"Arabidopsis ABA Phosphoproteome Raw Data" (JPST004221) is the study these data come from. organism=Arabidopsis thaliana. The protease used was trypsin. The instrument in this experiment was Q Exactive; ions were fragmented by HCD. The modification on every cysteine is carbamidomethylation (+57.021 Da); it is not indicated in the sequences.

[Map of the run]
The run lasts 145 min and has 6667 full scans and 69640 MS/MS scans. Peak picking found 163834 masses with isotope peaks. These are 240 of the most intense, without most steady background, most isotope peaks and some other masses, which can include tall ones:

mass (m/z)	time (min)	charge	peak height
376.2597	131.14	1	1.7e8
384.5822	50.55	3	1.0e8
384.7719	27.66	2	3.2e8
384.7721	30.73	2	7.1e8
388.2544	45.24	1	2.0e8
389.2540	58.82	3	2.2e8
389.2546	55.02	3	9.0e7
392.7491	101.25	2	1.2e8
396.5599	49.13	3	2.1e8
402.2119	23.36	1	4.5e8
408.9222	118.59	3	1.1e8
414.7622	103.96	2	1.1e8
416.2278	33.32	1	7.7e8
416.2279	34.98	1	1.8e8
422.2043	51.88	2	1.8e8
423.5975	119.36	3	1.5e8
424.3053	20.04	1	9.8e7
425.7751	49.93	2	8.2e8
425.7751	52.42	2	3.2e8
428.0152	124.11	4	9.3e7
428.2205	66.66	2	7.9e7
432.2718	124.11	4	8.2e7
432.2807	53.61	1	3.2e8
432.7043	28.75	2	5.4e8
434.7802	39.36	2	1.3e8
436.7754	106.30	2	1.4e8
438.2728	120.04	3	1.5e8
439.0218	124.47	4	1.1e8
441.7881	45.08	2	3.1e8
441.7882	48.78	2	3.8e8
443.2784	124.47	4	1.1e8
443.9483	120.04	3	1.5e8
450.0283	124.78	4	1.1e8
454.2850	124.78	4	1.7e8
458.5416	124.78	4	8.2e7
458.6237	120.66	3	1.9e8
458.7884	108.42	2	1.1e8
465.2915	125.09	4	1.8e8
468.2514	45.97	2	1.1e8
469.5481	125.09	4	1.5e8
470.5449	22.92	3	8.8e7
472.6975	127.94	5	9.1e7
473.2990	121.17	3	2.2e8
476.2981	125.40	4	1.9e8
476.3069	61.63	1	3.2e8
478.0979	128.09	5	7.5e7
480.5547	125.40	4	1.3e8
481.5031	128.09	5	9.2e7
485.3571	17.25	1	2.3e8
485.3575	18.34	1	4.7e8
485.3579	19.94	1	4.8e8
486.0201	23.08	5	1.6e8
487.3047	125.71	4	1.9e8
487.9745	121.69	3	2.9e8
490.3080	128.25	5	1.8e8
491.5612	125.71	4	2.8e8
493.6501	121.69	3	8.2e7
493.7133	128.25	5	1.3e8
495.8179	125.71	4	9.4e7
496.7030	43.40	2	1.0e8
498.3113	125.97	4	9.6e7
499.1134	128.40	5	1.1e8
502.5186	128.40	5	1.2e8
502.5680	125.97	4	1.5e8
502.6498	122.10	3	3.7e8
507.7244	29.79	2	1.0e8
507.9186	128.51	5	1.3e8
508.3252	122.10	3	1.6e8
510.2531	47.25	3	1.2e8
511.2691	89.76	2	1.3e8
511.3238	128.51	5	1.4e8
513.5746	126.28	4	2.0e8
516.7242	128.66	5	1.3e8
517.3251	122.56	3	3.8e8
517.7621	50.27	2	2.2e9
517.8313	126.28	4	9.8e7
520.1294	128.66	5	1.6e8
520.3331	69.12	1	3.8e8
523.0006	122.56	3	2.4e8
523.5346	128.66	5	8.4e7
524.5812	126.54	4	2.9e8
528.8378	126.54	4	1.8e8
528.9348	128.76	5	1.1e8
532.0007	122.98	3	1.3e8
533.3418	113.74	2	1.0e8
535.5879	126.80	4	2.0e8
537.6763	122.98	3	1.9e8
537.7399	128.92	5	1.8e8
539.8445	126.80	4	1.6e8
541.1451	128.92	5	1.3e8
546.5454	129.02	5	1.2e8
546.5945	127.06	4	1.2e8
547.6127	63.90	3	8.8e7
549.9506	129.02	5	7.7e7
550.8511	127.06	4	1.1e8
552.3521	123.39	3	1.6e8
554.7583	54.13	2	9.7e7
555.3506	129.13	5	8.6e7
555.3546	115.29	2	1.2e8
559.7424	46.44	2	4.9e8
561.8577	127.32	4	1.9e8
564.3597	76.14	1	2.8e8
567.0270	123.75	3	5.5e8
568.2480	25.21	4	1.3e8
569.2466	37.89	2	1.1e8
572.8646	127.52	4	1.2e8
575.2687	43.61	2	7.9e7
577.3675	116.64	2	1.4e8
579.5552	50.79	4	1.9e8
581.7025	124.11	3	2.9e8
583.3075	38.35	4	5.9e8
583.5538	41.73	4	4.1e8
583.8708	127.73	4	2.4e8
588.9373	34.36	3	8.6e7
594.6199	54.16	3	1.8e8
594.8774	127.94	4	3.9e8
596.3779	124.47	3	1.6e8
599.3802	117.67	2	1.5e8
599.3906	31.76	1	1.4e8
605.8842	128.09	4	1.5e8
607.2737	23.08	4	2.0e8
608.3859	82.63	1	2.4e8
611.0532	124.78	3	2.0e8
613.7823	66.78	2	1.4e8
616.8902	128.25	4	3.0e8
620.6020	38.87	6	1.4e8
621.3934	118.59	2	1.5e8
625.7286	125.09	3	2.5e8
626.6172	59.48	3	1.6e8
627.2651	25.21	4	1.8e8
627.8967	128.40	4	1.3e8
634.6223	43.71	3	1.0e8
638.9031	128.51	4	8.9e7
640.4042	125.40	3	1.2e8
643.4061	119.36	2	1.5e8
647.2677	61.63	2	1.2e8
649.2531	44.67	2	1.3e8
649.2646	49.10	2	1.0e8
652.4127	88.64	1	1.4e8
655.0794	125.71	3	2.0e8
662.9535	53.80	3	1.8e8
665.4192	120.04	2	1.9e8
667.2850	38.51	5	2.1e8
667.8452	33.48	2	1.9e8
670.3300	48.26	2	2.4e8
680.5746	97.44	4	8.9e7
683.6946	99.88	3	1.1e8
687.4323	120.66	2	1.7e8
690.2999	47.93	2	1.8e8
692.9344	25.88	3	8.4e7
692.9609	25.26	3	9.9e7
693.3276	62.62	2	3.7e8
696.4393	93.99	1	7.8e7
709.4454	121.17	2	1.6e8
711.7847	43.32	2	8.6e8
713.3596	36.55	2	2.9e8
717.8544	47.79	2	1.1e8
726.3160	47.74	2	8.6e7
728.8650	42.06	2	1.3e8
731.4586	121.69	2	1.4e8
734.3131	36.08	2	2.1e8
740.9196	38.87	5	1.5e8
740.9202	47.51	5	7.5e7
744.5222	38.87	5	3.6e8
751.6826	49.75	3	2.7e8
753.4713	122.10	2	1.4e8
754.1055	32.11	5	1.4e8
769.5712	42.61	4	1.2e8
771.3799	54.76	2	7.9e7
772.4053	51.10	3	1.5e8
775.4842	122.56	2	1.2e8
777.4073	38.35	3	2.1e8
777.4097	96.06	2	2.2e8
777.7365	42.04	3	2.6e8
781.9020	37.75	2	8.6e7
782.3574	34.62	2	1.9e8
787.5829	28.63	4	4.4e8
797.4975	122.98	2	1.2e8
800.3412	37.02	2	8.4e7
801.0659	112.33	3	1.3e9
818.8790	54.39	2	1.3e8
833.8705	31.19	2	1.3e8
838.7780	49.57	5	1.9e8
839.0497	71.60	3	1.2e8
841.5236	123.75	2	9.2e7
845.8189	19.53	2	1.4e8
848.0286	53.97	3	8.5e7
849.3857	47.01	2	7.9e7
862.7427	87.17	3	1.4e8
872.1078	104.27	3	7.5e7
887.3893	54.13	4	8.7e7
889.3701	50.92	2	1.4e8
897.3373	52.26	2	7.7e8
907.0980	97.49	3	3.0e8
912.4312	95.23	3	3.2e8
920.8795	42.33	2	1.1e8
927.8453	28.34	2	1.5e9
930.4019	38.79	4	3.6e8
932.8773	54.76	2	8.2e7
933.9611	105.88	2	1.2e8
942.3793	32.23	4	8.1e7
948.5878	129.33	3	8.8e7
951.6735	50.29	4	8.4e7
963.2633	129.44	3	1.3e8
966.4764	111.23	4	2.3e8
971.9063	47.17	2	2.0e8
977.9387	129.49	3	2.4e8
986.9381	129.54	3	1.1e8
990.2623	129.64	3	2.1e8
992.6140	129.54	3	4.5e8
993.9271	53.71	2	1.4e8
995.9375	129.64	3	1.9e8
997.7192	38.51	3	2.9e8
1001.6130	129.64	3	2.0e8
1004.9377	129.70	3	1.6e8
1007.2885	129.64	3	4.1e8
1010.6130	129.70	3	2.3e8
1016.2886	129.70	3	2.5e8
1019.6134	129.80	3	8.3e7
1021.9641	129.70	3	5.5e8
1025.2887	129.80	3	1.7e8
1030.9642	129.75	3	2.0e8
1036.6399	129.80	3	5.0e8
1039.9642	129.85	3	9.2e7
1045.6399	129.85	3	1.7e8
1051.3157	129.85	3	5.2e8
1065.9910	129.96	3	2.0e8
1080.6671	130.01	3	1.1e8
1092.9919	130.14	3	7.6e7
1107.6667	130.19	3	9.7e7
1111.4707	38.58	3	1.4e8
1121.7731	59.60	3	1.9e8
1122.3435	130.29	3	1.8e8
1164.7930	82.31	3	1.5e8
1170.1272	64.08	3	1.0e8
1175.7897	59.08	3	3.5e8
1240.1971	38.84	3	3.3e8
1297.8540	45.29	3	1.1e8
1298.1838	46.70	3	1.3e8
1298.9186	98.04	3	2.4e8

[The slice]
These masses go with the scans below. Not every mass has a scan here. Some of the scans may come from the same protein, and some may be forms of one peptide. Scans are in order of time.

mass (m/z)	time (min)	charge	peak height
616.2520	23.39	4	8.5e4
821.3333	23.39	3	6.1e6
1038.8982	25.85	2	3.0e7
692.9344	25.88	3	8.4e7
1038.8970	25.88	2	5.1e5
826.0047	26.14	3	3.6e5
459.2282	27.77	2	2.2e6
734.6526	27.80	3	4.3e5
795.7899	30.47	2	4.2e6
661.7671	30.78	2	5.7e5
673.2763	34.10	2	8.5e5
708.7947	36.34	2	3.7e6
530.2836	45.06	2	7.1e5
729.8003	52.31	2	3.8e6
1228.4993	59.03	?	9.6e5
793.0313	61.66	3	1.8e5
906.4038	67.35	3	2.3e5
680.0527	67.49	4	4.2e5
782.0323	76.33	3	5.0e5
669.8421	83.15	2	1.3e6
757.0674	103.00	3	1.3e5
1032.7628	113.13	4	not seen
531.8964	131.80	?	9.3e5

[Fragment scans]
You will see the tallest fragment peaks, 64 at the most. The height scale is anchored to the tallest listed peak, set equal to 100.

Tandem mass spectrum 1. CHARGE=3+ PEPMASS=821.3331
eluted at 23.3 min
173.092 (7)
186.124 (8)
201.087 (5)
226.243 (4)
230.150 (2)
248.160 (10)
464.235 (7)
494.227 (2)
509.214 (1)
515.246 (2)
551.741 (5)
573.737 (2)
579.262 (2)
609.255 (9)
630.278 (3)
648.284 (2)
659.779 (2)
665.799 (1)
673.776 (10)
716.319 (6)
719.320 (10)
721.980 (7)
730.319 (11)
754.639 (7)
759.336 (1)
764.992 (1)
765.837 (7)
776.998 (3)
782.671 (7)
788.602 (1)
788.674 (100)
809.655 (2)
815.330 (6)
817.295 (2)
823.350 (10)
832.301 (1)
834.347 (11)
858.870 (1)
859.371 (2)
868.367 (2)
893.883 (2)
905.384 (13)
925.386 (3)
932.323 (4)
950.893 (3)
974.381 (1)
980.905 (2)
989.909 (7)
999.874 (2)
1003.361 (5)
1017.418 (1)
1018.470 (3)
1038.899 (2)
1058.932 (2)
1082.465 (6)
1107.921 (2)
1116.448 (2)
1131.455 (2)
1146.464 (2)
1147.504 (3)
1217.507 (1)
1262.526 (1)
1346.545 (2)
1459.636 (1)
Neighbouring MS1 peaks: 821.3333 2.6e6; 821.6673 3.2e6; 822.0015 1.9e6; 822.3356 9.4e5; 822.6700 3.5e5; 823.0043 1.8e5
Peak labels:
y2: 248.16
y4: 464.24
y5: 579.26
y7: 817.30
y8: 932.32
y9: 1003.36
y10: 1116.45
y17^2+: 974.38
y18^2+: 1038.90
y20^2+: 1131.46
y20^3+: 754.64
b2: 201.09
b5: 515.25
b7: 716.32
b9^2+: 494.23
b10^2+: 551.74
b11: 1217.51
b11^2+: 609.26
b12: 1346.55
b12^2+: 673.78
b13: 1459.64
b13^2+: 730.32
b14^2+: 765.84
b15^2+: 823.35
b16^2+: 858.87
b18^2+: 999.87
b20^2+: 1107.92
y2-18: 230.15
y6-98: 648.28
y7-98: 719.32
y8-98: 834.35
y9-98: 905.38
y10-98: 1018.47
y11-98: 1147.50
y16-98^2+: 868.37
y17-98^2+: 925.39
y18-98^2+: 989.91
y20-98^2+: 1082.47
b18-98^2+: 950.89
b20-98^2+: 1058.93
a2: 173.09
prec-98^3+: 788.67
prec-18^3+: 815.33
int(GK): 186.12
b16^2+ iso1: 859.37
Best candidate: AEGKENSRDDDELADAS[Phospho]DSETK
Confidence in the match: 0.99
Alternative assignments: n/a
Source protein: Ribonuclease J (RNJ, Q84W56)

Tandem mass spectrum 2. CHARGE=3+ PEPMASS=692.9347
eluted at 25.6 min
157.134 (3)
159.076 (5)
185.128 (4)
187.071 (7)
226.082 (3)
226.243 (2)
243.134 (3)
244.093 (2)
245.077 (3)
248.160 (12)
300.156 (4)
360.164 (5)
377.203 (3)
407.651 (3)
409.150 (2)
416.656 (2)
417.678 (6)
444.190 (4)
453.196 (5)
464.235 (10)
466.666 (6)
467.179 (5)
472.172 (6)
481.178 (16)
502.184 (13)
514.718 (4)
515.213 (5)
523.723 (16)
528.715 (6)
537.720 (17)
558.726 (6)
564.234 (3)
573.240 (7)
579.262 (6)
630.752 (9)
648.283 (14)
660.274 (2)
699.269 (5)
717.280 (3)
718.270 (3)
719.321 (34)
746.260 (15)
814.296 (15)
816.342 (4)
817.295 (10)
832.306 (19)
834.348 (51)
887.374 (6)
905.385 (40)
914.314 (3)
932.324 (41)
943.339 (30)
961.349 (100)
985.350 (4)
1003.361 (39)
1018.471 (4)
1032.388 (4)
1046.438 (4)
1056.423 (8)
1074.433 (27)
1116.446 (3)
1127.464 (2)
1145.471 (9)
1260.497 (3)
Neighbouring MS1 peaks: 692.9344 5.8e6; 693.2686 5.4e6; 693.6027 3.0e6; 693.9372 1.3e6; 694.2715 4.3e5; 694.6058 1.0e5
Against scan 1, this peptide measures about 385.20 Da lighter. The peaks in common include scan 1's y2, y4, y5, y7, y8, y9 and y10. Moved by the same mass, divided by the ion's charge: scan 1's b11 to 832.31 (b7 here), b11^2+ to 416.66 (b7^2+ here), b12 to 961.35 (b8 here), b12^2+ to 481.18 (b8^2+ here), b13 to 1074.43 (b9 here).
Peak labels:
y2: 248.16
y3: 377.20
y4: 464.24
y5: 579.26
y6: 746.26
y7: 817.30
y7^2+: 409.15
y8: 932.32
y8^2+: 466.67
y9: 1003.36
y9^2+: 502.18
y10: 1116.45
y10^2+: 558.73
b2: 244.09
b6: 717.28
b7: 832.31
b7^2+: 416.66
b8: 961.35
b8^2+: 481.18
b9: 1074.43
b9^2+: 537.72
b10: 1145.47
b10^2+: 573.24
b11: 1260.50
b11^2+: 630.75
y6-98: 648.28
y7-98: 719.32
y7-98^2+: 360.16
y8-98: 834.35
y8-18: 914.31
y8-98^2+: 417.68
y9-98: 905.39
y9-18: 985.35
y9-98^2+: 453.20
y10-98: 1018.47
b2-18: 226.08
b6-18: 699.27
b7-18: 814.30
b7-18^2+: 407.65
b8-18: 943.34
b8-18^2+: 472.17
b9-18: 1056.42
b9-18^2+: 528.72
b10-18: 1127.46
b10-18^2+: 564.23
a9: 1046.44
prec-98^3+: 660.27
int(LA-28): 157.13
int(AD-28): 159.08
int(LA): 185.13
int(AD): 187.07
int(EL): 243.13
int(DE): 245.08
int(LAD): 300.16
Best candidate: ENSRDDDELADAS[Phospho]DSETK
Confidence in the match: 0.99
Alternative assignments: n/a
Source protein: Ribonuclease J (RNJ, Q84W56)

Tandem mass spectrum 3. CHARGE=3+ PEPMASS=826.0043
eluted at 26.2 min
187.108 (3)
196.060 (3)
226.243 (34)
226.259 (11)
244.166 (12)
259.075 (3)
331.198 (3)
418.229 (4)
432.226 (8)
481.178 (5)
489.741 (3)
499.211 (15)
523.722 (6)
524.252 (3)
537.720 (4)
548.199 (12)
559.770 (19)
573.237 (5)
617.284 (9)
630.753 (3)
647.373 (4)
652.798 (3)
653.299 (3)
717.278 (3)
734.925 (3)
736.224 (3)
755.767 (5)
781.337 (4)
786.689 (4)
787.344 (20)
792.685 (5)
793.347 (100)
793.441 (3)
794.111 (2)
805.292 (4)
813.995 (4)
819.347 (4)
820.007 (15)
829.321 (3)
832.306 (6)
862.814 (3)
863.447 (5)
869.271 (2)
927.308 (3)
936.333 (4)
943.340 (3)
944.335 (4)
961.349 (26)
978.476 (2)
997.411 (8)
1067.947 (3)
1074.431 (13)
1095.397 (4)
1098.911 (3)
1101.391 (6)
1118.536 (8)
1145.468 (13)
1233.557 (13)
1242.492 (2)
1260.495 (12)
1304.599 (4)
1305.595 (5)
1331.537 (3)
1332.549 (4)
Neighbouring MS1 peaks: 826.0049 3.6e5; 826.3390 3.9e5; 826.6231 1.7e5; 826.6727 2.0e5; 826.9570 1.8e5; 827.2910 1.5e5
Against scan 2, this peptide measures about 399.21 Da heavier. The peaks in common include that scan's b8, b8^2+, b9, b9^2+, b10, b10^2+, b11 and b11^2+. Moved by the same mass: that scan's y2 to 647.37 (y6 here), y4 to 863.45 (y8 here), y5 to 978.48 (y9 here).
Peak labels:
y2: 244.17
y3: 331.20
y4: 418.23
y6: 647.37
y8: 863.45
y8^2+: 432.23
y9: 978.48
y9^2+: 489.74
b6: 717.28
b7: 832.31
b8: 961.35
b8^2+: 481.18
b9: 1074.43
b9^2+: 537.72
b10: 1145.47
b10^2+: 573.24
b11: 1260.50
b11^2+: 630.75
b12: 1331.54
y10-98^2+: 524.25
y11-98: 1118.54
y11-98^2+: 559.77
y12-98: 1233.56
y12-98^2+: 617.28
y13-98: 1304.60
y13-98^2+: 652.80
b8-18: 943.34
b11-18: 1242.49
prec-98^3+: 793.35
prec-18^3+: 820.01
y13-98^2+ iso1: 653.30
y13-98 iso1: 1305.60
b12 iso1: 1332.55
Best candidate: ENSRDDDELADAS[Phospho]DSETKSSPK
Confidence in the match: 0.99
Alternative assignments: n/a
Source protein: Ribonuclease J (RNJ, Q84W56)

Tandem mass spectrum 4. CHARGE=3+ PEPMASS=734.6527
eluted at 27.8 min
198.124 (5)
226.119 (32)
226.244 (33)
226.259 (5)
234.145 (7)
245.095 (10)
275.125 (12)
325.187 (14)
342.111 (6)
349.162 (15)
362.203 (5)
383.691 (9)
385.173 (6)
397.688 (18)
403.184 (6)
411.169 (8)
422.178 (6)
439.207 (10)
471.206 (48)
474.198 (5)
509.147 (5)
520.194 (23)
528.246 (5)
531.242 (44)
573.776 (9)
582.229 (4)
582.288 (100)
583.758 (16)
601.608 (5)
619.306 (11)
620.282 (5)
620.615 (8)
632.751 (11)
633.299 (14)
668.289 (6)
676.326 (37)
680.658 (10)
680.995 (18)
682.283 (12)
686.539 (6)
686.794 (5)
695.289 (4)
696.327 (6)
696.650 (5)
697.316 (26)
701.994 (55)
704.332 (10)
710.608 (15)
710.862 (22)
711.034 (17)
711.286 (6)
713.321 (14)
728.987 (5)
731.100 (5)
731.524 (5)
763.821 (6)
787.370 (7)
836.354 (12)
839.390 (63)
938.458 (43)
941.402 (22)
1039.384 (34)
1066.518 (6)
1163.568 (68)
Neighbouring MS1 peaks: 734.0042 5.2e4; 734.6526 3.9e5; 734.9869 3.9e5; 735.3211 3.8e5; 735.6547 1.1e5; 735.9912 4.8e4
Peak labels:
y2: 234.15
y3: 362.20
y6: 619.31
y7: 676.33
y8: 839.39
y9: 938.46
y10: 1066.52
y11: 1163.57
y11^2+: 582.29
y13^2+: 704.33
y15^2+: 836.35
b2: 275.13
b3: 403.18
b4: 531.24
b8: 1039.38
b8^2+: 520.19
b10^2+: 632.75
b11^2+: 682.28
b12^2+: 763.82
y11-17^2+: 573.78
y15-98^2+: 787.37
b3-18: 385.17
b6-98: 697.32
b6-98^2+: 349.16
b7-98^2+: 397.69
b8-98: 941.40
b8-98^2+: 471.21
b10-98^2+: 583.76
b11-98^2+: 633.30
prec-98^3+: 701.99
prec-64^3+: 713.32
int(QP-28): 198.12
int(QP): 226.12
int(PM[Oxidation]): 245.10
int(PQV): 325.19
int(PS[Phospho]PM[Oxidation]): 509.15
Best candidate: HHQQPS[Phospho]PM[Oxidation]PQVYGGAEQSK
Confidence in the match: 0.99
Alternative assignments: n/a
Source protein: Nitrate regulatory gene2 protein (NRG2, Q93YU8)

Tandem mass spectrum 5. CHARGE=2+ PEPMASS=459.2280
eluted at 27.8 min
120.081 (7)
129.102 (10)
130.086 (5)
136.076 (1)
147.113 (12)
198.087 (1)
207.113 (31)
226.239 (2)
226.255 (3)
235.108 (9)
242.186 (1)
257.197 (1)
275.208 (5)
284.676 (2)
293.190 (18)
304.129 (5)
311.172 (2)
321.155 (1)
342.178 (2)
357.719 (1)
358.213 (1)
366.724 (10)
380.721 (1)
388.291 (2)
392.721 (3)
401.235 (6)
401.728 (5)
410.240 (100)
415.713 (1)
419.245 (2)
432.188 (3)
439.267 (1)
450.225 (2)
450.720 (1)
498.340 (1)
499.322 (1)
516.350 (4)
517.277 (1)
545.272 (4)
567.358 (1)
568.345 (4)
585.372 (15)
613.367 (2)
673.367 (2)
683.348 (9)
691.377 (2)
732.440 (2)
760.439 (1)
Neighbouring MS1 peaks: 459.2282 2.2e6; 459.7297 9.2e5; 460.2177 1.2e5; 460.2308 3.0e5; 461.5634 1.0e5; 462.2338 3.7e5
Peak labels:
y1: 147.11
y2: 275.21
y3: 388.29
y4: 516.35
y5: 683.35
y5^2+: 342.18
y6^2+: 415.71
b2: 235.11
y1-18: 129.10
y1-17: 130.09
y2-18: 257.20
y4-18: 498.34
y4-17: 499.32
y5-98: 585.37
y5-98^2+: 293.19
y6-98: 732.44
y6-98^2+: 366.72
b3-98: 304.13
b4-98: 432.19
b5-98: 545.27
b6-98: 673.37
a2: 207.11
prec-98^2+: 410.24
prec-18^2+: 450.23
int(LK): 242.19
F immonium: 120.08
Best candidate: SFS[Phospho]QLKK
Confidence in the match: 0.99
Alternative assignments: n/a
Source protein: Nitrate regulatory gene2 protein (NRG2, Q93YU8)

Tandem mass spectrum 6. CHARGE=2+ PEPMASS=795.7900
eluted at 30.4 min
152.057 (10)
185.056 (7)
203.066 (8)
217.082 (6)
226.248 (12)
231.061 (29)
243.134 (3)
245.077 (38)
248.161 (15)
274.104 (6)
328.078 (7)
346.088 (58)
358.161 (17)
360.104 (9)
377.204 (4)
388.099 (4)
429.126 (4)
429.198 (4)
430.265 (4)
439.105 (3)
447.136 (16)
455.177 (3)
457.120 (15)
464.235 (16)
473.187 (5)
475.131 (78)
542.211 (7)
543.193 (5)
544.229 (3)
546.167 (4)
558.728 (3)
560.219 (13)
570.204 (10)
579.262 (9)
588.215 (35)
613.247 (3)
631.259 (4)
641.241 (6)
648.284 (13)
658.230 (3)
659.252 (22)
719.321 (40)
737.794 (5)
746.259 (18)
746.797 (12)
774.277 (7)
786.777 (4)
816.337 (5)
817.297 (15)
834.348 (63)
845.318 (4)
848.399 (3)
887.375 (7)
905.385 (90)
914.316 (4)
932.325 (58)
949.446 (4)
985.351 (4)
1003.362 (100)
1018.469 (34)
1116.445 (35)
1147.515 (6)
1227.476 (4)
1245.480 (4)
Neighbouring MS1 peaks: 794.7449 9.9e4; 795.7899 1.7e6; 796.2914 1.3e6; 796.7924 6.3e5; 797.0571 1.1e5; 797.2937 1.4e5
Against scan 2, this peptide measures about 486.22 Da lighter. Shared peaks include scan 2's y4, y5, y6, y7, y8, y9, y10 and y10^2+. Shifted by that mass: that scan's b6 to 231.06 (b2 here), b7 to 346.09 (b3 here), b8 to 475.13 (b4 here), b9 to 588.22 (b5 here), b10 to 659.25 (b6 here).
Peak labels:
y2: 248.16
y3: 377.20
y4: 464.24
y5: 579.26
y6: 746.26
y7: 817.30
y8: 932.33
y9: 1003.36
y10: 1116.45
y10^2+: 558.73
y11: 1245.48
b2: 231.06
b3: 346.09
b4: 475.13
b5: 588.22
b6: 659.25
b7: 774.28
b8: 845.32
y6-98: 648.28
y7-98: 719.32
y8-98: 834.35
y8-18: 914.32
y9-98: 905.39
y9-18: 985.35
y10-98: 1018.47
y11-98: 1147.52
y11-18: 1227.48
b3-18: 328.08
b4-18: 457.12
b5-18: 570.20
b6-18: 641.24
a2: 203.07
a4: 447.14
a5: 560.22
a6: 631.26
prec-98^2+: 746.80
prec-18^2+: 786.78
int(SE): 217.08
int(EL): 243.13
int(DE): 245.08
int(DEL): 358.16
int(DDE): 360.10
int(DELA): 429.20
int(DDEL): 473.19
Best candidate: DDDELADAS[Phospho]DSETK
Confidence in the match: 0.99
Alternative assignments: n/a
Source protein: Ribonuclease J (RNJ, Q84W56)

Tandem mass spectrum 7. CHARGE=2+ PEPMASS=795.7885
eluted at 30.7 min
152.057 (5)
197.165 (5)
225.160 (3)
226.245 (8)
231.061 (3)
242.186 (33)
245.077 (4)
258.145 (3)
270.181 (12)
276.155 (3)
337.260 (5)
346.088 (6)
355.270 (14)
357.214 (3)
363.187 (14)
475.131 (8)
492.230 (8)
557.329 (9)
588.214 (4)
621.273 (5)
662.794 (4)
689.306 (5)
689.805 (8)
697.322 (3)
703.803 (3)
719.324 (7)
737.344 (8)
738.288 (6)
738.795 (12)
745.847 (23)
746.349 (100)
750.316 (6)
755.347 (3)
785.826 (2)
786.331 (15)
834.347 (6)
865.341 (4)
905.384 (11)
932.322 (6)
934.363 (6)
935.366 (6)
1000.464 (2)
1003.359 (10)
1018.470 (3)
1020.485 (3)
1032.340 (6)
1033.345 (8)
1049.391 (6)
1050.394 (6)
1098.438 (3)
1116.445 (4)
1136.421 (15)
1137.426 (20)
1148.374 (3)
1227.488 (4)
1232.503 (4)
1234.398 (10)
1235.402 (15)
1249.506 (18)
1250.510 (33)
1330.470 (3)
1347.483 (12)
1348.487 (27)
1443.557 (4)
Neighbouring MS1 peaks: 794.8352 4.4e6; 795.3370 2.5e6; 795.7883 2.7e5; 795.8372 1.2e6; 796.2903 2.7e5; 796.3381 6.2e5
Peak labels:
y8: 932.32
y9: 1003.36
y10: 1116.45
b2: 231.06
b3: 346.09
b4: 475.13
b5: 588.21
y7-98: 719.32
y8-98: 834.35
y9-98: 905.38
y10-98: 1018.47
y10-18: 1098.44
y11-18: 1227.49
Best candidate: DDDELADASDSET[Phospho]K
Confidence in the match: 0.45
Alternative assignments: DDDELADASDS[Phospho]ETK (prob. 0.25); DDDELADAS[Phospho]DSETK (prob. 0.15)
Positional isomers that this scan does not fully resolve.
Source protein: Ribonuclease J (RNJ, Q84W56)

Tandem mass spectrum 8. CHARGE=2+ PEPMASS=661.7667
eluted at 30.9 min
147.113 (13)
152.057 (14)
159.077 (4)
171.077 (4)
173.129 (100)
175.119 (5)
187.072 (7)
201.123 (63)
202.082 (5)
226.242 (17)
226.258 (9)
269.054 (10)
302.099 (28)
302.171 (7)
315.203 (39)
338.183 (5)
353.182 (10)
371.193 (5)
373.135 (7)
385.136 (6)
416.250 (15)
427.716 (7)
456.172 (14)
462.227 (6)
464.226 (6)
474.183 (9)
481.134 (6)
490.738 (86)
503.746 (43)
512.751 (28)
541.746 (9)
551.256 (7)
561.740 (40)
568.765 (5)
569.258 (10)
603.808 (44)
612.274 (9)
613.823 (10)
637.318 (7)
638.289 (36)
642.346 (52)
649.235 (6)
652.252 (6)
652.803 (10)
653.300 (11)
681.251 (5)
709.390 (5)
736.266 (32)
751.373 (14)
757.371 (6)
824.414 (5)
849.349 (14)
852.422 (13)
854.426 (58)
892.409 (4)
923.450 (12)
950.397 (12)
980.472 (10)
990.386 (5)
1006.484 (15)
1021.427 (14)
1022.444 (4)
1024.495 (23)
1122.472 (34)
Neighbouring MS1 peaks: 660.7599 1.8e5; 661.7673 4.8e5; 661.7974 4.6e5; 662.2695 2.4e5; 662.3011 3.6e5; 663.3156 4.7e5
Peak labels:
y1: 175.12
y2: 338.18
y5: 649.24
y6: 736.27
y7: 849.35
y8: 950.40
y9: 1021.43
b2: 187.07
b3: 302.10
b4: 373.14
b5: 474.18
y4-98: 464.23
y5-98: 551.26
y6-98: 638.29
y7-98: 751.37
y8-98: 852.42
y9-98: 923.45
b5-18: 456.17
b6-18: 569.26
a2: 159.08
int(TIS): 302.17
Best candidate: ADDATISSGS[Phospho]YR
Confidence in the match: 0.75
Alternative assignments: ADDATISS[Phospho]GSYR (prob. 0.20)
Positional isomers that this scan does not fully resolve.
Source protein: Nitrate regulatory gene2 protein (NRG2, Q93YU8)

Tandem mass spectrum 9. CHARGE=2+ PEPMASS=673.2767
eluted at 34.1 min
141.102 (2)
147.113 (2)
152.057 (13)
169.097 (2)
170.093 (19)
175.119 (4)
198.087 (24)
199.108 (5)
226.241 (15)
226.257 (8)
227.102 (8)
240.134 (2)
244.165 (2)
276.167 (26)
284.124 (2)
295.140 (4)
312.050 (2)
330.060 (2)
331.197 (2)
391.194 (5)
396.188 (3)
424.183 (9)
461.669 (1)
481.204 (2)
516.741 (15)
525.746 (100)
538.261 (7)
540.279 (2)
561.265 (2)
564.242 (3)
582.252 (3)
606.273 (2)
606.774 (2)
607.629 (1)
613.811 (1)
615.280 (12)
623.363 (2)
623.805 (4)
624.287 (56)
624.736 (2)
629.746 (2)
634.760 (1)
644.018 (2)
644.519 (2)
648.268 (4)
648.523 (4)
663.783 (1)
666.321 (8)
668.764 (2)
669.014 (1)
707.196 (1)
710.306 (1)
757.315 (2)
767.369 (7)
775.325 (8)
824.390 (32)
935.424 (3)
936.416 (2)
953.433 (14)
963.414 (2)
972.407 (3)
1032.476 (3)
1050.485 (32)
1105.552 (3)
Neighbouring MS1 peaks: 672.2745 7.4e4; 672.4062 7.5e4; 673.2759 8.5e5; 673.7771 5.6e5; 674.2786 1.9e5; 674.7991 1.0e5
Peak labels:
y1: 175.12
y2: 276.17
y3: 391.19
y4: 538.26
y5: 666.32
y6: 767.37
y7: 824.39
y8: 953.43
y9: 1050.49
y9^2+: 525.75
y10^2+: 561.27
y8-18: 935.42
y9-18: 1032.48
y9-18^2+: 516.74
b3-98: 198.09
b4-98: 295.14
b5-98: 424.18
b6-98: 481.20
b7-98: 582.25
b8-98: 710.31
b10-98: 972.41
prec-98^2+: 624.29
int(AP-28): 141.10
int(AP): 169.10
int(PE-28): 199.11
int(PE): 227.10
int(PEG): 284.12
Best candidate: GS[Phospho]APEGTQFDTR
Confidence in the match: 0.99
Alternative assignments: n/a
Source protein: Eukaryotic initiation factor 4A-2 (TIF4A-2, P41377)

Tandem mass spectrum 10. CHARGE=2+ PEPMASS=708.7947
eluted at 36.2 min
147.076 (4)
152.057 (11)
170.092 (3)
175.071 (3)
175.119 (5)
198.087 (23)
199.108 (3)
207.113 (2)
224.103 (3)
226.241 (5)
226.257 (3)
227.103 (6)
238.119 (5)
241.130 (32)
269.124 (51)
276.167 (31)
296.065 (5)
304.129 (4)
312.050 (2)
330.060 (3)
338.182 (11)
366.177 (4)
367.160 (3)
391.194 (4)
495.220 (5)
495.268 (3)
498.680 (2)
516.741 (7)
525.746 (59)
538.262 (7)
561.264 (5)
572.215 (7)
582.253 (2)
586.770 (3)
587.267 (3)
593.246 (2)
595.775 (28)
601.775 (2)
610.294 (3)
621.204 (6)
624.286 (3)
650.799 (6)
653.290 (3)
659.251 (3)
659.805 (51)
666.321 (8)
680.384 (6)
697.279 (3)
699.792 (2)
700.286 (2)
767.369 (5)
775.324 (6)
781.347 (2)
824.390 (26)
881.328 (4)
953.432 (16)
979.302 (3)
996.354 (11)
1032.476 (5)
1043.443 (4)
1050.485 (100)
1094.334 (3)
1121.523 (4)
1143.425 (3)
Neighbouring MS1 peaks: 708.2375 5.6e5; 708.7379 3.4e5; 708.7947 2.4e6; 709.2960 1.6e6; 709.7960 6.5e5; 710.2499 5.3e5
Against scan 9, the neutral mass is about 71.04 Da heavier. Recurring here: scan 9's y4, y5, y6, y7, y8, y9, y9^2+ and y10^2+.
Peak labels:
y1: 175.12
y2: 276.17
y3: 391.19
y4: 538.26
y5: 666.32
y6: 767.37
y7: 824.39
y8: 953.43
y9: 1050.49
y9^2+: 525.75
y10: 1121.52
y10^2+: 561.26
b3: 296.07
y9-18: 1032.48
y9-18^2+: 516.74
y11-98^2+: 595.78
y12-98^2+: 624.29
b3-98: 198.09
b4-98: 269.12
b5-98: 366.18
b6-98: 495.22
b8-98: 653.29
b9-98: 781.35
b11-98: 1043.44
prec-98^2+: 659.81
prec-18^2+: 699.79
prec-17^2+: 700.29
int(PE-28): 199.11
int(PE): 227.10
Best candidate: AGS[Phospho]APEGTQFDTR
Confidence in the match: 0.99
Alternative assignments: n/a
Source protein: Eukaryotic initiation factor 4A-2 (TIF4A-2, P41377)

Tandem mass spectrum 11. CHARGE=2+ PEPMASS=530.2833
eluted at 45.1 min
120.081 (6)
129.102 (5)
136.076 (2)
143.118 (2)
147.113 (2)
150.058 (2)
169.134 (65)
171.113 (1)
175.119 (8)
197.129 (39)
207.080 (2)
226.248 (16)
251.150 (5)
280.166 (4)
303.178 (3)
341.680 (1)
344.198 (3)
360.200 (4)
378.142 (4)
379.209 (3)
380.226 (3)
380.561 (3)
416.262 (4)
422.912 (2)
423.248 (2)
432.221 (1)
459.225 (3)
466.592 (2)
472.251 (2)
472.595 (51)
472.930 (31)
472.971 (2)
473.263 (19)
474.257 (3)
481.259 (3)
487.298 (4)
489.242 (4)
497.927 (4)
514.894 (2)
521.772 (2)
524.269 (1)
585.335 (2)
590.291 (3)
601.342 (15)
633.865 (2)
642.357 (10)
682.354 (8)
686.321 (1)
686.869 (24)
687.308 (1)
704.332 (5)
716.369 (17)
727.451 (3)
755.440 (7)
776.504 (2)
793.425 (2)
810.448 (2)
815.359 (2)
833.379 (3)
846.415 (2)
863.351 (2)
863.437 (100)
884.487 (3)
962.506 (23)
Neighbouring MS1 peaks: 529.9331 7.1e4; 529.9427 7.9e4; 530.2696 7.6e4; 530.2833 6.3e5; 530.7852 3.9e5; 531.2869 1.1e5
Peak labels:
y1: 175.12
y2: 303.18
y3: 416.26
y4: 487.30
y5: 601.34
y6: 716.37
y7: 863.44
y7^2+: 432.22
y8: 962.51
b2: 197.13
b3: 344.20
b4: 459.23
y7-17: 846.42
a2: 169.13
prec-17^2+: 521.77
F immonium: 120.08
Best candidate: PVFDNAIQR
Confidence in the match: 0.99
Alternative assignments: n/a
Source protein: Protein transport protein SEC31 homolog B (SEC31B, Q8L611)

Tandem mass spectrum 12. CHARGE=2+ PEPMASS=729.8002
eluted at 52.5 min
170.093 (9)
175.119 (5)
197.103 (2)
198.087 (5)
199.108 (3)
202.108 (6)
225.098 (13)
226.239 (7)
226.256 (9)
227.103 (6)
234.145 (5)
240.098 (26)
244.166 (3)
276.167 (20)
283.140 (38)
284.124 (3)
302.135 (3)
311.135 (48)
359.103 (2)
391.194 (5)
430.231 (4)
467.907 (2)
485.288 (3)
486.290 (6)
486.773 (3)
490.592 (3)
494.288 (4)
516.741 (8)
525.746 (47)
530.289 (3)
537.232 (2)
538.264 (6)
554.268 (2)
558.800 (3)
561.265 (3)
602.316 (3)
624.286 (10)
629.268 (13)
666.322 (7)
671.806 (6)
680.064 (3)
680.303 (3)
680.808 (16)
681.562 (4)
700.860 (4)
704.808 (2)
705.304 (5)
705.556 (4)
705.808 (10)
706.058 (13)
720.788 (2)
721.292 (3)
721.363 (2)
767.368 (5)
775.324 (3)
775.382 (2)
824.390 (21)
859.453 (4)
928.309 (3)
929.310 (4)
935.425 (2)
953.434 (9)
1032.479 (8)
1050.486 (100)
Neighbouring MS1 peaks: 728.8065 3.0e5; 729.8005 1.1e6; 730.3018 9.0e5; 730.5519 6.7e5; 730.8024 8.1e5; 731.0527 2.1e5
Against scan 10, this peptide measures about 42.01 Da heavier. The peaks in common include that scan's y4, y5, y6, y7, y8, y9, y9^2+ and y10^2+.
Peak labels:
y1: 175.12
y2: 276.17
y3: 391.19
y4: 538.26
y5: 666.32
y6: 767.37
y7: 824.39
y8: 953.43
y9: 1050.49
y9^2+: 525.75
y10^2+: 561.27
y8-18: 935.43
y9-18: 1032.48
y9-18^2+: 516.74
y12-98^2+: 624.29
b3-98: 240.10
b4-98: 311.14
b6-98: 537.23
prec-98^2+: 680.81
prec-18^2+: 720.79
prec-17^2+: 721.29
int(PE-28): 199.11
int(PE): 227.10
int(PEG): 284.12
Best candidate: [Acetyl]-AGS[Phospho]APEGTQFDTR
Confidence in the match: 0.99
Alternative assignments: n/a
Source protein: Eukaryotic initiation factor 4A-2 (TIF4A-2, P41377)

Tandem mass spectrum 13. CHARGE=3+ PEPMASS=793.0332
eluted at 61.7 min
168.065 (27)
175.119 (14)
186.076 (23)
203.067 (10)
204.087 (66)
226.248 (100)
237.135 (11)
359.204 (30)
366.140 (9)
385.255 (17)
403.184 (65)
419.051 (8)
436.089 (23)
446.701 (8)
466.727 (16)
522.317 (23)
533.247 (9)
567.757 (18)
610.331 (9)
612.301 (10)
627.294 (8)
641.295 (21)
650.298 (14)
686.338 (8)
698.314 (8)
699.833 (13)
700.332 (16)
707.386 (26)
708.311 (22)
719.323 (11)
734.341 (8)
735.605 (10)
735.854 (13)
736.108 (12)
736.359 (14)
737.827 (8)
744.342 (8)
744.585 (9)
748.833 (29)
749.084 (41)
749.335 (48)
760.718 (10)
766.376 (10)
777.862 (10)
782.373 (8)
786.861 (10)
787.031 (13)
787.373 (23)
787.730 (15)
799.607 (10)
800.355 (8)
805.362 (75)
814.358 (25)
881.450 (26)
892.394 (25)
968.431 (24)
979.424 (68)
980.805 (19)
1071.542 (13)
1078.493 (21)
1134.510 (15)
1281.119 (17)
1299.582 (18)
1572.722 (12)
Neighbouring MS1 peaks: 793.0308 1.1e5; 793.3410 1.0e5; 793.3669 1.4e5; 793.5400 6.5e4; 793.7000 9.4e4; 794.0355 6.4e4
Peak labels:
y1: 175.12
y3: 359.20
y6: 708.31
y7: 805.36
y7^2+: 403.18
y8: 892.39
y8^2+: 446.70
y9: 979.42
y10: 1078.49
y15^2+: 782.37
b2: 203.07
b8: 814.36
b10: 968.43
b11^2+: 533.25
b13: 1299.58
b13^2+: 650.30
b14^2+: 699.83
b16: 1572.72
b16^2+: 786.86
y6-98: 610.33
y7-98: 707.39
y9-98: 881.45
b12-18: 1134.51
b12-18^2+: 567.76
b13-18^2+: 641.30
b15-18^2+: 734.34
b16-18^2+: 777.86
prec-18^3+: 787.03
int(PVKGDD): 612.30
b14^2+ iso1: 700.33
Best candidate: SDPVKGDDPGPSFVSSPPAT[Phospho]PSR
Confidence in the match: 0.98
Alternative assignments: n/a
Source protein: Protein LIGHT-DEPENDENT SHORT HYPOCOTYLS 6 (LSH6, Q9LMK2)

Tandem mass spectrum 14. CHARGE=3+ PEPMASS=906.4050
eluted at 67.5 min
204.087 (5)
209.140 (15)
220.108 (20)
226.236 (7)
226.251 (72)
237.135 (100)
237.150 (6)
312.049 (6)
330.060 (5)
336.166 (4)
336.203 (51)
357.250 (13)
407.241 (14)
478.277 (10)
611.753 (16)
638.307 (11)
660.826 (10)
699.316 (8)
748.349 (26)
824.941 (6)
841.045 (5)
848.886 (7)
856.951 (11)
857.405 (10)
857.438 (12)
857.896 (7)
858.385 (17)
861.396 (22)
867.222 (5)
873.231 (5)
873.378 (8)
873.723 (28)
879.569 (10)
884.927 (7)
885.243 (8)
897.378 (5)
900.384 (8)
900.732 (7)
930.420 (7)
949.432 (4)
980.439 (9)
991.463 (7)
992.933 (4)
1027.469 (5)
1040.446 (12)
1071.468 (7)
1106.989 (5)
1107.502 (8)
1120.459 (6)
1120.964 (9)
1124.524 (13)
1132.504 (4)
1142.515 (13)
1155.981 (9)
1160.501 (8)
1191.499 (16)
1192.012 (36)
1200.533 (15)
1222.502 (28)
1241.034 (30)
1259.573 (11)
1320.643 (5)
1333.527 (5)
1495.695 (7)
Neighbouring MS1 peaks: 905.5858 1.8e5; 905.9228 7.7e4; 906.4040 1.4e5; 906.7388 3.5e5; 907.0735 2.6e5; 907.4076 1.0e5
Peak labels:
y3: 357.25
y7: 861.40
y10: 1222.50
y10^2+: 611.75
y17^2+: 1040.45
y18^2+: 1120.46
y19^2+: 1155.98
y20^2+: 1191.50
y21^2+: 1241.03
y22^3+: 873.38
b2: 237.14
b3: 336.20
b4: 407.24
b5: 478.28
b6: 638.31
b13: 1495.70
b13^2+: 748.35
y8-98: 930.42
y10-98: 1124.52
y11-17: 1333.53
y17-98^2+: 991.46
y18-98^2+: 1071.47
y19-98^2+: 1106.99
y20-98^2+: 1142.52
a2: 209.14
prec-17^3+: 900.73
y18^2+ iso1: 1120.96
Best candidate: VHVAACPYFGHQQPPS[Phospho]PCSCPLK
Confidence in the match: 0.85
Alternative assignments: another sequence or form (prob. 0.15)
Source protein: Protein LIGHT-DEPENDENT SHORT HYPOCOTYLS 6 (LSH6, Q9LMK2)

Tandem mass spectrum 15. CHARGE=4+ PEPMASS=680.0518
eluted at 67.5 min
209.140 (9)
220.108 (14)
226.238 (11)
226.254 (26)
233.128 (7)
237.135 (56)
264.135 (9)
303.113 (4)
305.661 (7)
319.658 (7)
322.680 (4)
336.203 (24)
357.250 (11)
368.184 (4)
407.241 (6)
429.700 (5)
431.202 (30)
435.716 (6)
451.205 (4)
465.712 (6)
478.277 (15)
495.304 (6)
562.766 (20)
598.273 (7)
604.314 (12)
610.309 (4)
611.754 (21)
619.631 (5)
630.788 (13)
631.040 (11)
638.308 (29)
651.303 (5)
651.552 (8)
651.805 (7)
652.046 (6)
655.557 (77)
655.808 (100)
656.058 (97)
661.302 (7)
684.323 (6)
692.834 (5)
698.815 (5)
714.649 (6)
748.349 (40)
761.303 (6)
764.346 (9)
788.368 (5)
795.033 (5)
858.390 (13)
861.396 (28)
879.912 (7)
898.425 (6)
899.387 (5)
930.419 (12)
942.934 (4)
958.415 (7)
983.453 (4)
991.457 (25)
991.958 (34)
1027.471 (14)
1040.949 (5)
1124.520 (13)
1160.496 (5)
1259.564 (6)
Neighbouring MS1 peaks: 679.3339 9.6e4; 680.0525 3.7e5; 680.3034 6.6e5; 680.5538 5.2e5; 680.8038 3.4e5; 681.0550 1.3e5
The same neutral mass as scan 14, in a different charge state and at about the same time. Shared peaks include scan 14's b3, b4, b5, b6, b13^2+, y3, y7 and y10^2+.
Peak labels:
y3: 357.25
y5: 604.31
y6: 764.35
y7: 861.40
y7^2+: 431.20
y10^2+: 611.75
b2: 237.14
b3: 336.20
b4: 407.24
b5: 478.28
b6: 638.31
b6^2+: 319.66
b7^2+: 368.18
b8: 898.43
b12^2+: 684.32
b13^2+: 748.35
y8-98: 930.42
y8-98^2+: 465.71
y10-98: 1124.52
y10-98^2+: 562.77
y16-98^2+: 942.93
y17-98^2+: 991.46
b14-17^2+: 788.37
b16-98^2+: 879.91
a2: 209.14
a6: 610.31
prec-98^4+: 655.56
int(AAC): 303.11
int(GHQQ): 451.21
prec-98^4+ iso1: 655.81
prec-98^4+ iso2: 656.06
y17-98^2+ iso1: 991.96
Best candidate: VHVAACPYFGHQQPPS[Phospho]PCSCPLK
Confidence in the match: 0.99
Alternative assignments: n/a
Source protein: Protein LIGHT-DEPENDENT SHORT HYPOCOTYLS 6 (LSH6, Q9LMK2)

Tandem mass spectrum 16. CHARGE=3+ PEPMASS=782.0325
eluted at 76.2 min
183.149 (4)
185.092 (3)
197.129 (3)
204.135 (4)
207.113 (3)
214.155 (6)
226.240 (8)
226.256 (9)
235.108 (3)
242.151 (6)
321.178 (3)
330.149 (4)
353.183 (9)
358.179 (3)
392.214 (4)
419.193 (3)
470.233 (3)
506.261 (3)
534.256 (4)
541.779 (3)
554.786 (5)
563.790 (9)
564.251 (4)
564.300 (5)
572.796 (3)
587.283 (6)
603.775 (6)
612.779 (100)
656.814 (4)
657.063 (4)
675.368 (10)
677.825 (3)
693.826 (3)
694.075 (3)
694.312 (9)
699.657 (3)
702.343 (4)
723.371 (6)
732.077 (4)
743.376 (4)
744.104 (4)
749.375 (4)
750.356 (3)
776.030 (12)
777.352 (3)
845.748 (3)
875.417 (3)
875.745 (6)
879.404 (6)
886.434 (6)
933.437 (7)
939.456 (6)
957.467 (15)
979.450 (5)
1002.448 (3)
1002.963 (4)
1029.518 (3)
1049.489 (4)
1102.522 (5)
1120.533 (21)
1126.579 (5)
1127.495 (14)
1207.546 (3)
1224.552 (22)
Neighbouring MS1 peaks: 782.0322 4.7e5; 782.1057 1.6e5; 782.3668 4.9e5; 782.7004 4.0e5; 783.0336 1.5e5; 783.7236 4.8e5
Peak labels:
y3: 321.18
y4: 392.21
y7: 675.37
y11: 1127.50
y11^2+: 564.25
y12: 1224.55
y12^2+: 612.78
y13^2+: 694.31
y17^2+: 879.40
b2: 235.11
b4: 419.19
b6: 587.28
b10: 957.47
b11: 1120.53
y11-98: 1029.52
y12-98: 1126.58
y12-98^2+: 563.79
y12-18^2+: 603.78
b10-18: 939.46
b11-18: 1102.52
a2: 207.11
prec-98^3+: 749.38
prec-18^3+: 776.03
int(SP): 185.09
int(PSPA): 353.18
int(YPP): 358.18
int(PSSVY): 534.26
Best candidate: FSPSPAPSSVYPPSTS[Phospho]PSVASSK
Confidence in the match: 0.65
Alternative assignments: FSPSPAPSSVYPPST[Phospho]SPSVASSK (prob. 0.15); FSPSPAPSSVYPPS[Phospho]TSPSVASSK (prob. 0.10)
Positional isomers that this scan does not fully resolve.
Source protein: Nitrate regulatory gene2 protein (NRG2, Q93YU8)

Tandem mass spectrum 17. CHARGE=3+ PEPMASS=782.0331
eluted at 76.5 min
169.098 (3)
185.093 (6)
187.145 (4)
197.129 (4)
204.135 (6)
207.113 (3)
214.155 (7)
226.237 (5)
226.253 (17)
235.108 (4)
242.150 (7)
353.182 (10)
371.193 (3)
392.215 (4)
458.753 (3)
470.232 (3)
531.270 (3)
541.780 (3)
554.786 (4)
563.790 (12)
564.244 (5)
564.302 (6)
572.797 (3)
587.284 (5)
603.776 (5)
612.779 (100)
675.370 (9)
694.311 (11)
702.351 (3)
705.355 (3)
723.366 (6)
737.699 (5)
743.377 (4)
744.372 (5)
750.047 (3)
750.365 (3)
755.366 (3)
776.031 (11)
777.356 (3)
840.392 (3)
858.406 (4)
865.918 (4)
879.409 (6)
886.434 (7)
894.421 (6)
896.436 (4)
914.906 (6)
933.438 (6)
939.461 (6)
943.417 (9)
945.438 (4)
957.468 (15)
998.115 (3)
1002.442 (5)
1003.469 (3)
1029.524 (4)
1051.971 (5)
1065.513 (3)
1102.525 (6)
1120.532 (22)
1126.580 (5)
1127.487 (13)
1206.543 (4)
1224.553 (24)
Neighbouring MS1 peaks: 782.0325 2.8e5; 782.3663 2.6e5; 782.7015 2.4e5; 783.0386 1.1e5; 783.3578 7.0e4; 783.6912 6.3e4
Peak labels:
y4: 392.22
y7: 675.37
y9: 943.42
y12: 1224.55
y12^2+: 612.78
y13^2+: 694.31
y17^2+: 879.41
b2: 235.11
b6: 587.28
b9: 858.41
b10: 957.47
b11: 1120.53
y11-98: 1029.52
y12-98: 1126.58
y12-18: 1206.54
y12-98^2+: 563.79
y12-18^2+: 603.78
b9-18: 840.39
b10-18: 939.46
b11-18: 1102.53
a2: 207.11
prec-18^3+: 776.03
int(PA): 169.10
int(SP): 185.09
int(PSPA): 353.18
int(PSSV): 371.19
Best candidate: FSPSPAPSSVYPPSTS[Phospho]PSVASSK
Confidence in the match: 0.70
Alternative assignments: FSPSPAPSSVYPPST[Phospho]SPSVASSK (prob. 0.15); another sequence or form (prob. 0.15)
Positional isomers that this scan does not fully resolve.
Source protein: Nitrate regulatory gene2 protein (NRG2, Q93YU8)

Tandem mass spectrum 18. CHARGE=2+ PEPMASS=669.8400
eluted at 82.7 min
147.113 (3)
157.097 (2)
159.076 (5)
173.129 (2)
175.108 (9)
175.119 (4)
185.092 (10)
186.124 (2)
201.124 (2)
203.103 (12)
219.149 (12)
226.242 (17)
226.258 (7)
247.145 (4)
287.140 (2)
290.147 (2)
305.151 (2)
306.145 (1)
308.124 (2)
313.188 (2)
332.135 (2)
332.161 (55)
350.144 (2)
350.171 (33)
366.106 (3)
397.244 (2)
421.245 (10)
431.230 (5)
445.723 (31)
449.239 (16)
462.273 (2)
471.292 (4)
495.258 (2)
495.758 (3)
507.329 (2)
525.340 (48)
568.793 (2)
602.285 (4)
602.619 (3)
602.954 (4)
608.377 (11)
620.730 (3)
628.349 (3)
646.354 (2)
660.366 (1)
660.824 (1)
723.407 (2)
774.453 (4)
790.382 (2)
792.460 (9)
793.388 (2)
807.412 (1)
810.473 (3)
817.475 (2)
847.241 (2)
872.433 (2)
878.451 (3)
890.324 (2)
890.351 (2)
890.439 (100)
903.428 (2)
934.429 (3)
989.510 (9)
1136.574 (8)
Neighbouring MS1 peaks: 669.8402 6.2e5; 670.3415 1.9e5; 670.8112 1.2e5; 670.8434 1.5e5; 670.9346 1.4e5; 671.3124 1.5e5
Peak labels:
y1: 147.11
y5: 525.34
y7: 793.39
y8: 890.44
y8^2+: 445.72
y9: 989.51
y9^2+: 495.26
y10: 1136.57
y10^2+: 568.79
b2: 203.10
b3: 350.17
b4: 449.24
y6-98: 608.38
y8-98: 792.46
y8-18: 872.43
b2-18: 185.09
b3-18: 332.16
b4-18: 431.23
a2: 175.11
a4: 421.25
int(FV-28): 219.15
int(FV): 247.15
int(PST[Phospho]): 366.11
y9^2+ iso1: 495.76
Best candidate: TTFVPST[Phospho]PPALK
Confidence in the match: 0.95
Alternative assignments: TTFVPS[Phospho]TPPALK (prob. 0.05)
Positional isomers that this scan does not fully resolve.
Source protein: Protein transport protein SEC31 homolog B (SEC31B, Q8L611)

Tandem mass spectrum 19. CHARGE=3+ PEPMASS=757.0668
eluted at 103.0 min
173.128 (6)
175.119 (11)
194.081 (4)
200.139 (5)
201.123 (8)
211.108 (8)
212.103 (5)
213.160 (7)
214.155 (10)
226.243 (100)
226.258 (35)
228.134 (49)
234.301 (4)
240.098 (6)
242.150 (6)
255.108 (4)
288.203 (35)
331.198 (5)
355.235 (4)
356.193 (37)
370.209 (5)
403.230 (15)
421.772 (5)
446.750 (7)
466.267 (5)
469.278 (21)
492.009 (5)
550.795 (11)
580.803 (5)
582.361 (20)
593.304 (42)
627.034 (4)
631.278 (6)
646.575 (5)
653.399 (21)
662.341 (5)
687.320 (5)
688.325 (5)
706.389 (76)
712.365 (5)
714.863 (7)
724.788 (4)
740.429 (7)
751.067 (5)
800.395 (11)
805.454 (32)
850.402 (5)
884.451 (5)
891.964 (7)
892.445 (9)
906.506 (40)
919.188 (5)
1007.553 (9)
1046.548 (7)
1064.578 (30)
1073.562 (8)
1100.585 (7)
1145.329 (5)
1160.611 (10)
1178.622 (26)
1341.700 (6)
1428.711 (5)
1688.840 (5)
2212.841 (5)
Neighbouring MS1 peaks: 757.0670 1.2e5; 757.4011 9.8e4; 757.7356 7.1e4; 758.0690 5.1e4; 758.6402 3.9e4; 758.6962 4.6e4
Peak labels:
y1: 175.12
y2: 288.20
y3: 403.23
y4: 593.30
y5: 706.39
y6: 805.45
y7: 906.51
y8: 1007.55
y9: 1064.58
y10: 1178.62
y12: 1428.71
y12^2+: 714.86
b2: 228.13
b3: 356.19
b4: 469.28
b5: 582.36
b6: 653.40
b7: 740.43
y10-18: 1160.61
y10-18^2+: 580.80
y11-18^2+: 662.34
y14-17^2+: 800.40
y16-18^2+: 891.96
y16-17^2+: 892.45
b2-17: 211.11
b10-18: 1073.56
a2: 200.14
prec-18^3+: 751.07
int(TV-28): 173.13
int(TV): 201.12
int(VI): 213.16
int(QI-28): 214.16
int(QI): 242.15
int(QIL): 355.24
int(QQI): 370.21
Best candidate: VQQILASTSYNGTTVIW[Trp->Kynurenin]DLR
Confidence in the match: 0.90
Alternative assignments: n/a
Source protein: Protein transport protein SEC31 homolog B (SEC31B, Q8L611)

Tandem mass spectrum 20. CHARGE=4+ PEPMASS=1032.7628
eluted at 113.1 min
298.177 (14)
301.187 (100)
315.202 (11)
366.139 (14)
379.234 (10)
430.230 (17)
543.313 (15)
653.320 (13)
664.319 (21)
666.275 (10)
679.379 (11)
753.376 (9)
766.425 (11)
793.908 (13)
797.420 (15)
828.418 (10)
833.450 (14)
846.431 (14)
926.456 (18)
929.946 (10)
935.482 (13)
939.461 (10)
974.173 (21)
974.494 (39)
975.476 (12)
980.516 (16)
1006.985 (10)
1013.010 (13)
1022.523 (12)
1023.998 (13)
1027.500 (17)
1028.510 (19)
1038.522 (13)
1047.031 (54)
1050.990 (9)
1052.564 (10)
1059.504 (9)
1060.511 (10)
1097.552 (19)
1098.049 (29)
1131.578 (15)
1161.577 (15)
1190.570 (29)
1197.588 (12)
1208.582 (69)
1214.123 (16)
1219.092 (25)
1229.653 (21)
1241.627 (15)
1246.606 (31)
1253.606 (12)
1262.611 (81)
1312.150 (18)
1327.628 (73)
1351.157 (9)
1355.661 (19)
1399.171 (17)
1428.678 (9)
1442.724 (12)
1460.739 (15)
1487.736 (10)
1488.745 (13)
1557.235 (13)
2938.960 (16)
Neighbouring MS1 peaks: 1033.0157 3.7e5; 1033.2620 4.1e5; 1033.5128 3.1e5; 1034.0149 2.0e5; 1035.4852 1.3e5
Peak labels:
y3: 315.20
y12: 1327.63
y12^2+: 664.32
y13: 1428.68
y19^2+: 1047.03
y20^2+: 1097.55
y21^2+: 1161.58
y22^2+: 1219.09
y23^2+: 1262.61
y24^2+: 1312.15
y25^2+: 1355.66
y27^2+: 1460.74
b5: 430.23
b6: 543.31
b10: 935.48
b11: 1022.52
b13: 1208.58
y3-17: 298.18
y12-98: 1229.65
y19-17^2+: 1038.52
y23-18^2+: 1253.61
b9-18: 846.43
b13-18: 1190.57
b16-18: 1487.74
prec-17^4+: 1028.51
y20^2+ iso1: 1098.05
b16-18 iso1: 1488.75
Best candidate: ITGSALSSFASGEPLSVSDQTPAVFLHTPPPPLSEQS[Phospho]PAK
Confidence in the match: 0.75
Alternative assignments: ITGSALSSFASGEPLSVSDQTPAVFLHTPPPPLS[Phospho]EQSPAK (prob. 0.15)
Positional isomers that this scan does not fully resolve.
Source protein: Nitrate regulatory gene2 protein (NRG2, Q93YU8)

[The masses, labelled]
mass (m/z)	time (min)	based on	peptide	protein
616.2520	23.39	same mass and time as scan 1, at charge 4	AEGKENSRDDDELADAS[Phospho]DSETK	RNJ
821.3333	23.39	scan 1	AEGKENSRDDDELADAS[Phospho]DSETK	RNJ
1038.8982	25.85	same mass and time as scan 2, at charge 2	ENSRDDDELADAS[Phospho]DSETK	RNJ
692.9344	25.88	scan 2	ENSRDDDELADAS[Phospho]DSETK	RNJ
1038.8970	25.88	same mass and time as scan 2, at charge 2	ENSRDDDELADAS[Phospho]DSETK	RNJ
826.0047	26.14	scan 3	ENSRDDDELADAS[Phospho]DSETKSSPK	RNJ
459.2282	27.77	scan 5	SFS[Phospho]QLKK	NRG2
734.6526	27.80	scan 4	HHQQPS[Phospho]PM[Oxidation]PQVYGGAEQSK	NRG2
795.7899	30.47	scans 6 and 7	DDDELADAS[Phospho]DSETK	RNJ
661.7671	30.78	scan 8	ADDATISSGS[Phospho]YR (site uncertain)	NRG2
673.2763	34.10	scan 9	GS[Phospho]APEGTQFDTR	TIF4A-2
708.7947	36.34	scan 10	AGS[Phospho]APEGTQFDTR	TIF4A-2
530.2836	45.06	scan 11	PVFDNAIQR	SEC31B
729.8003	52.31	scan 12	[Acetyl]-AGS[Phospho]APEGTQFDTR	TIF4A-2
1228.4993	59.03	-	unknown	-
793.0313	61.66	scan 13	SDPVKGDDPGPSFVSSPPAT[Phospho]PSR	LSH6
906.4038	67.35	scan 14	VHVAACPYFGHQQPPS[Phospho]PCSCPLK	LSH6
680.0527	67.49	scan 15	VHVAACPYFGHQQPPS[Phospho]PCSCPLK	LSH6
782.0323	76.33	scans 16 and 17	FSPSPAPSSVYPPSTS[Phospho]PSVASSK (site uncertain)	NRG2
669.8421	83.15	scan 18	TTFVPST[Phospho]PPALK (site uncertain)	SEC31B
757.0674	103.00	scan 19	VQQILASTSYNGTTVIW[Trp->Kynurenin]DLR	SEC31B
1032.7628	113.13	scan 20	ITGSALSSFASGEPLSVSDQTPAVFLHTPPPPLSEQS[Phospho]PAK (site uncertain)	NRG2
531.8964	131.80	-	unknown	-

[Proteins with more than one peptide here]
- Scans 1, 2, 3, 6 and 7: 4 peptides of Ribonuclease J (RNJ, Q84W56). These scans cover residues 789-814 of its 911 residues.
- Scans 4, 5, 8, 16, 17 and 20: 5 peptides of Nitrate regulatory gene2 protein (NRG2, Q93YU8). These scans cover residues 47-86, 92-114, 307-325, 329-340 and 392-398 of its 796 residues.
- Scans 9, 10 and 12: 2 peptides of Eukaryotic initiation factor 4A-2 (TIF4A-2, P41377). These scans cover residues 2-14 of its 412 residues.
- Scans 11, 18 and 19: 3 peptides of Protein transport protein SEC31 homolog B (SEC31B, Q8L611). These scans cover residues 184-203, 562-570 and 875-886 of its 1104 residues.
- Scans 13, 14 and 15: 2 peptides of Protein LIGHT-DEPENDENT SHORT HYPOCOTYLS 6 (LSH6, Q9LMK2). These scans cover residues 9-31 and 79-101 of its 196 residues.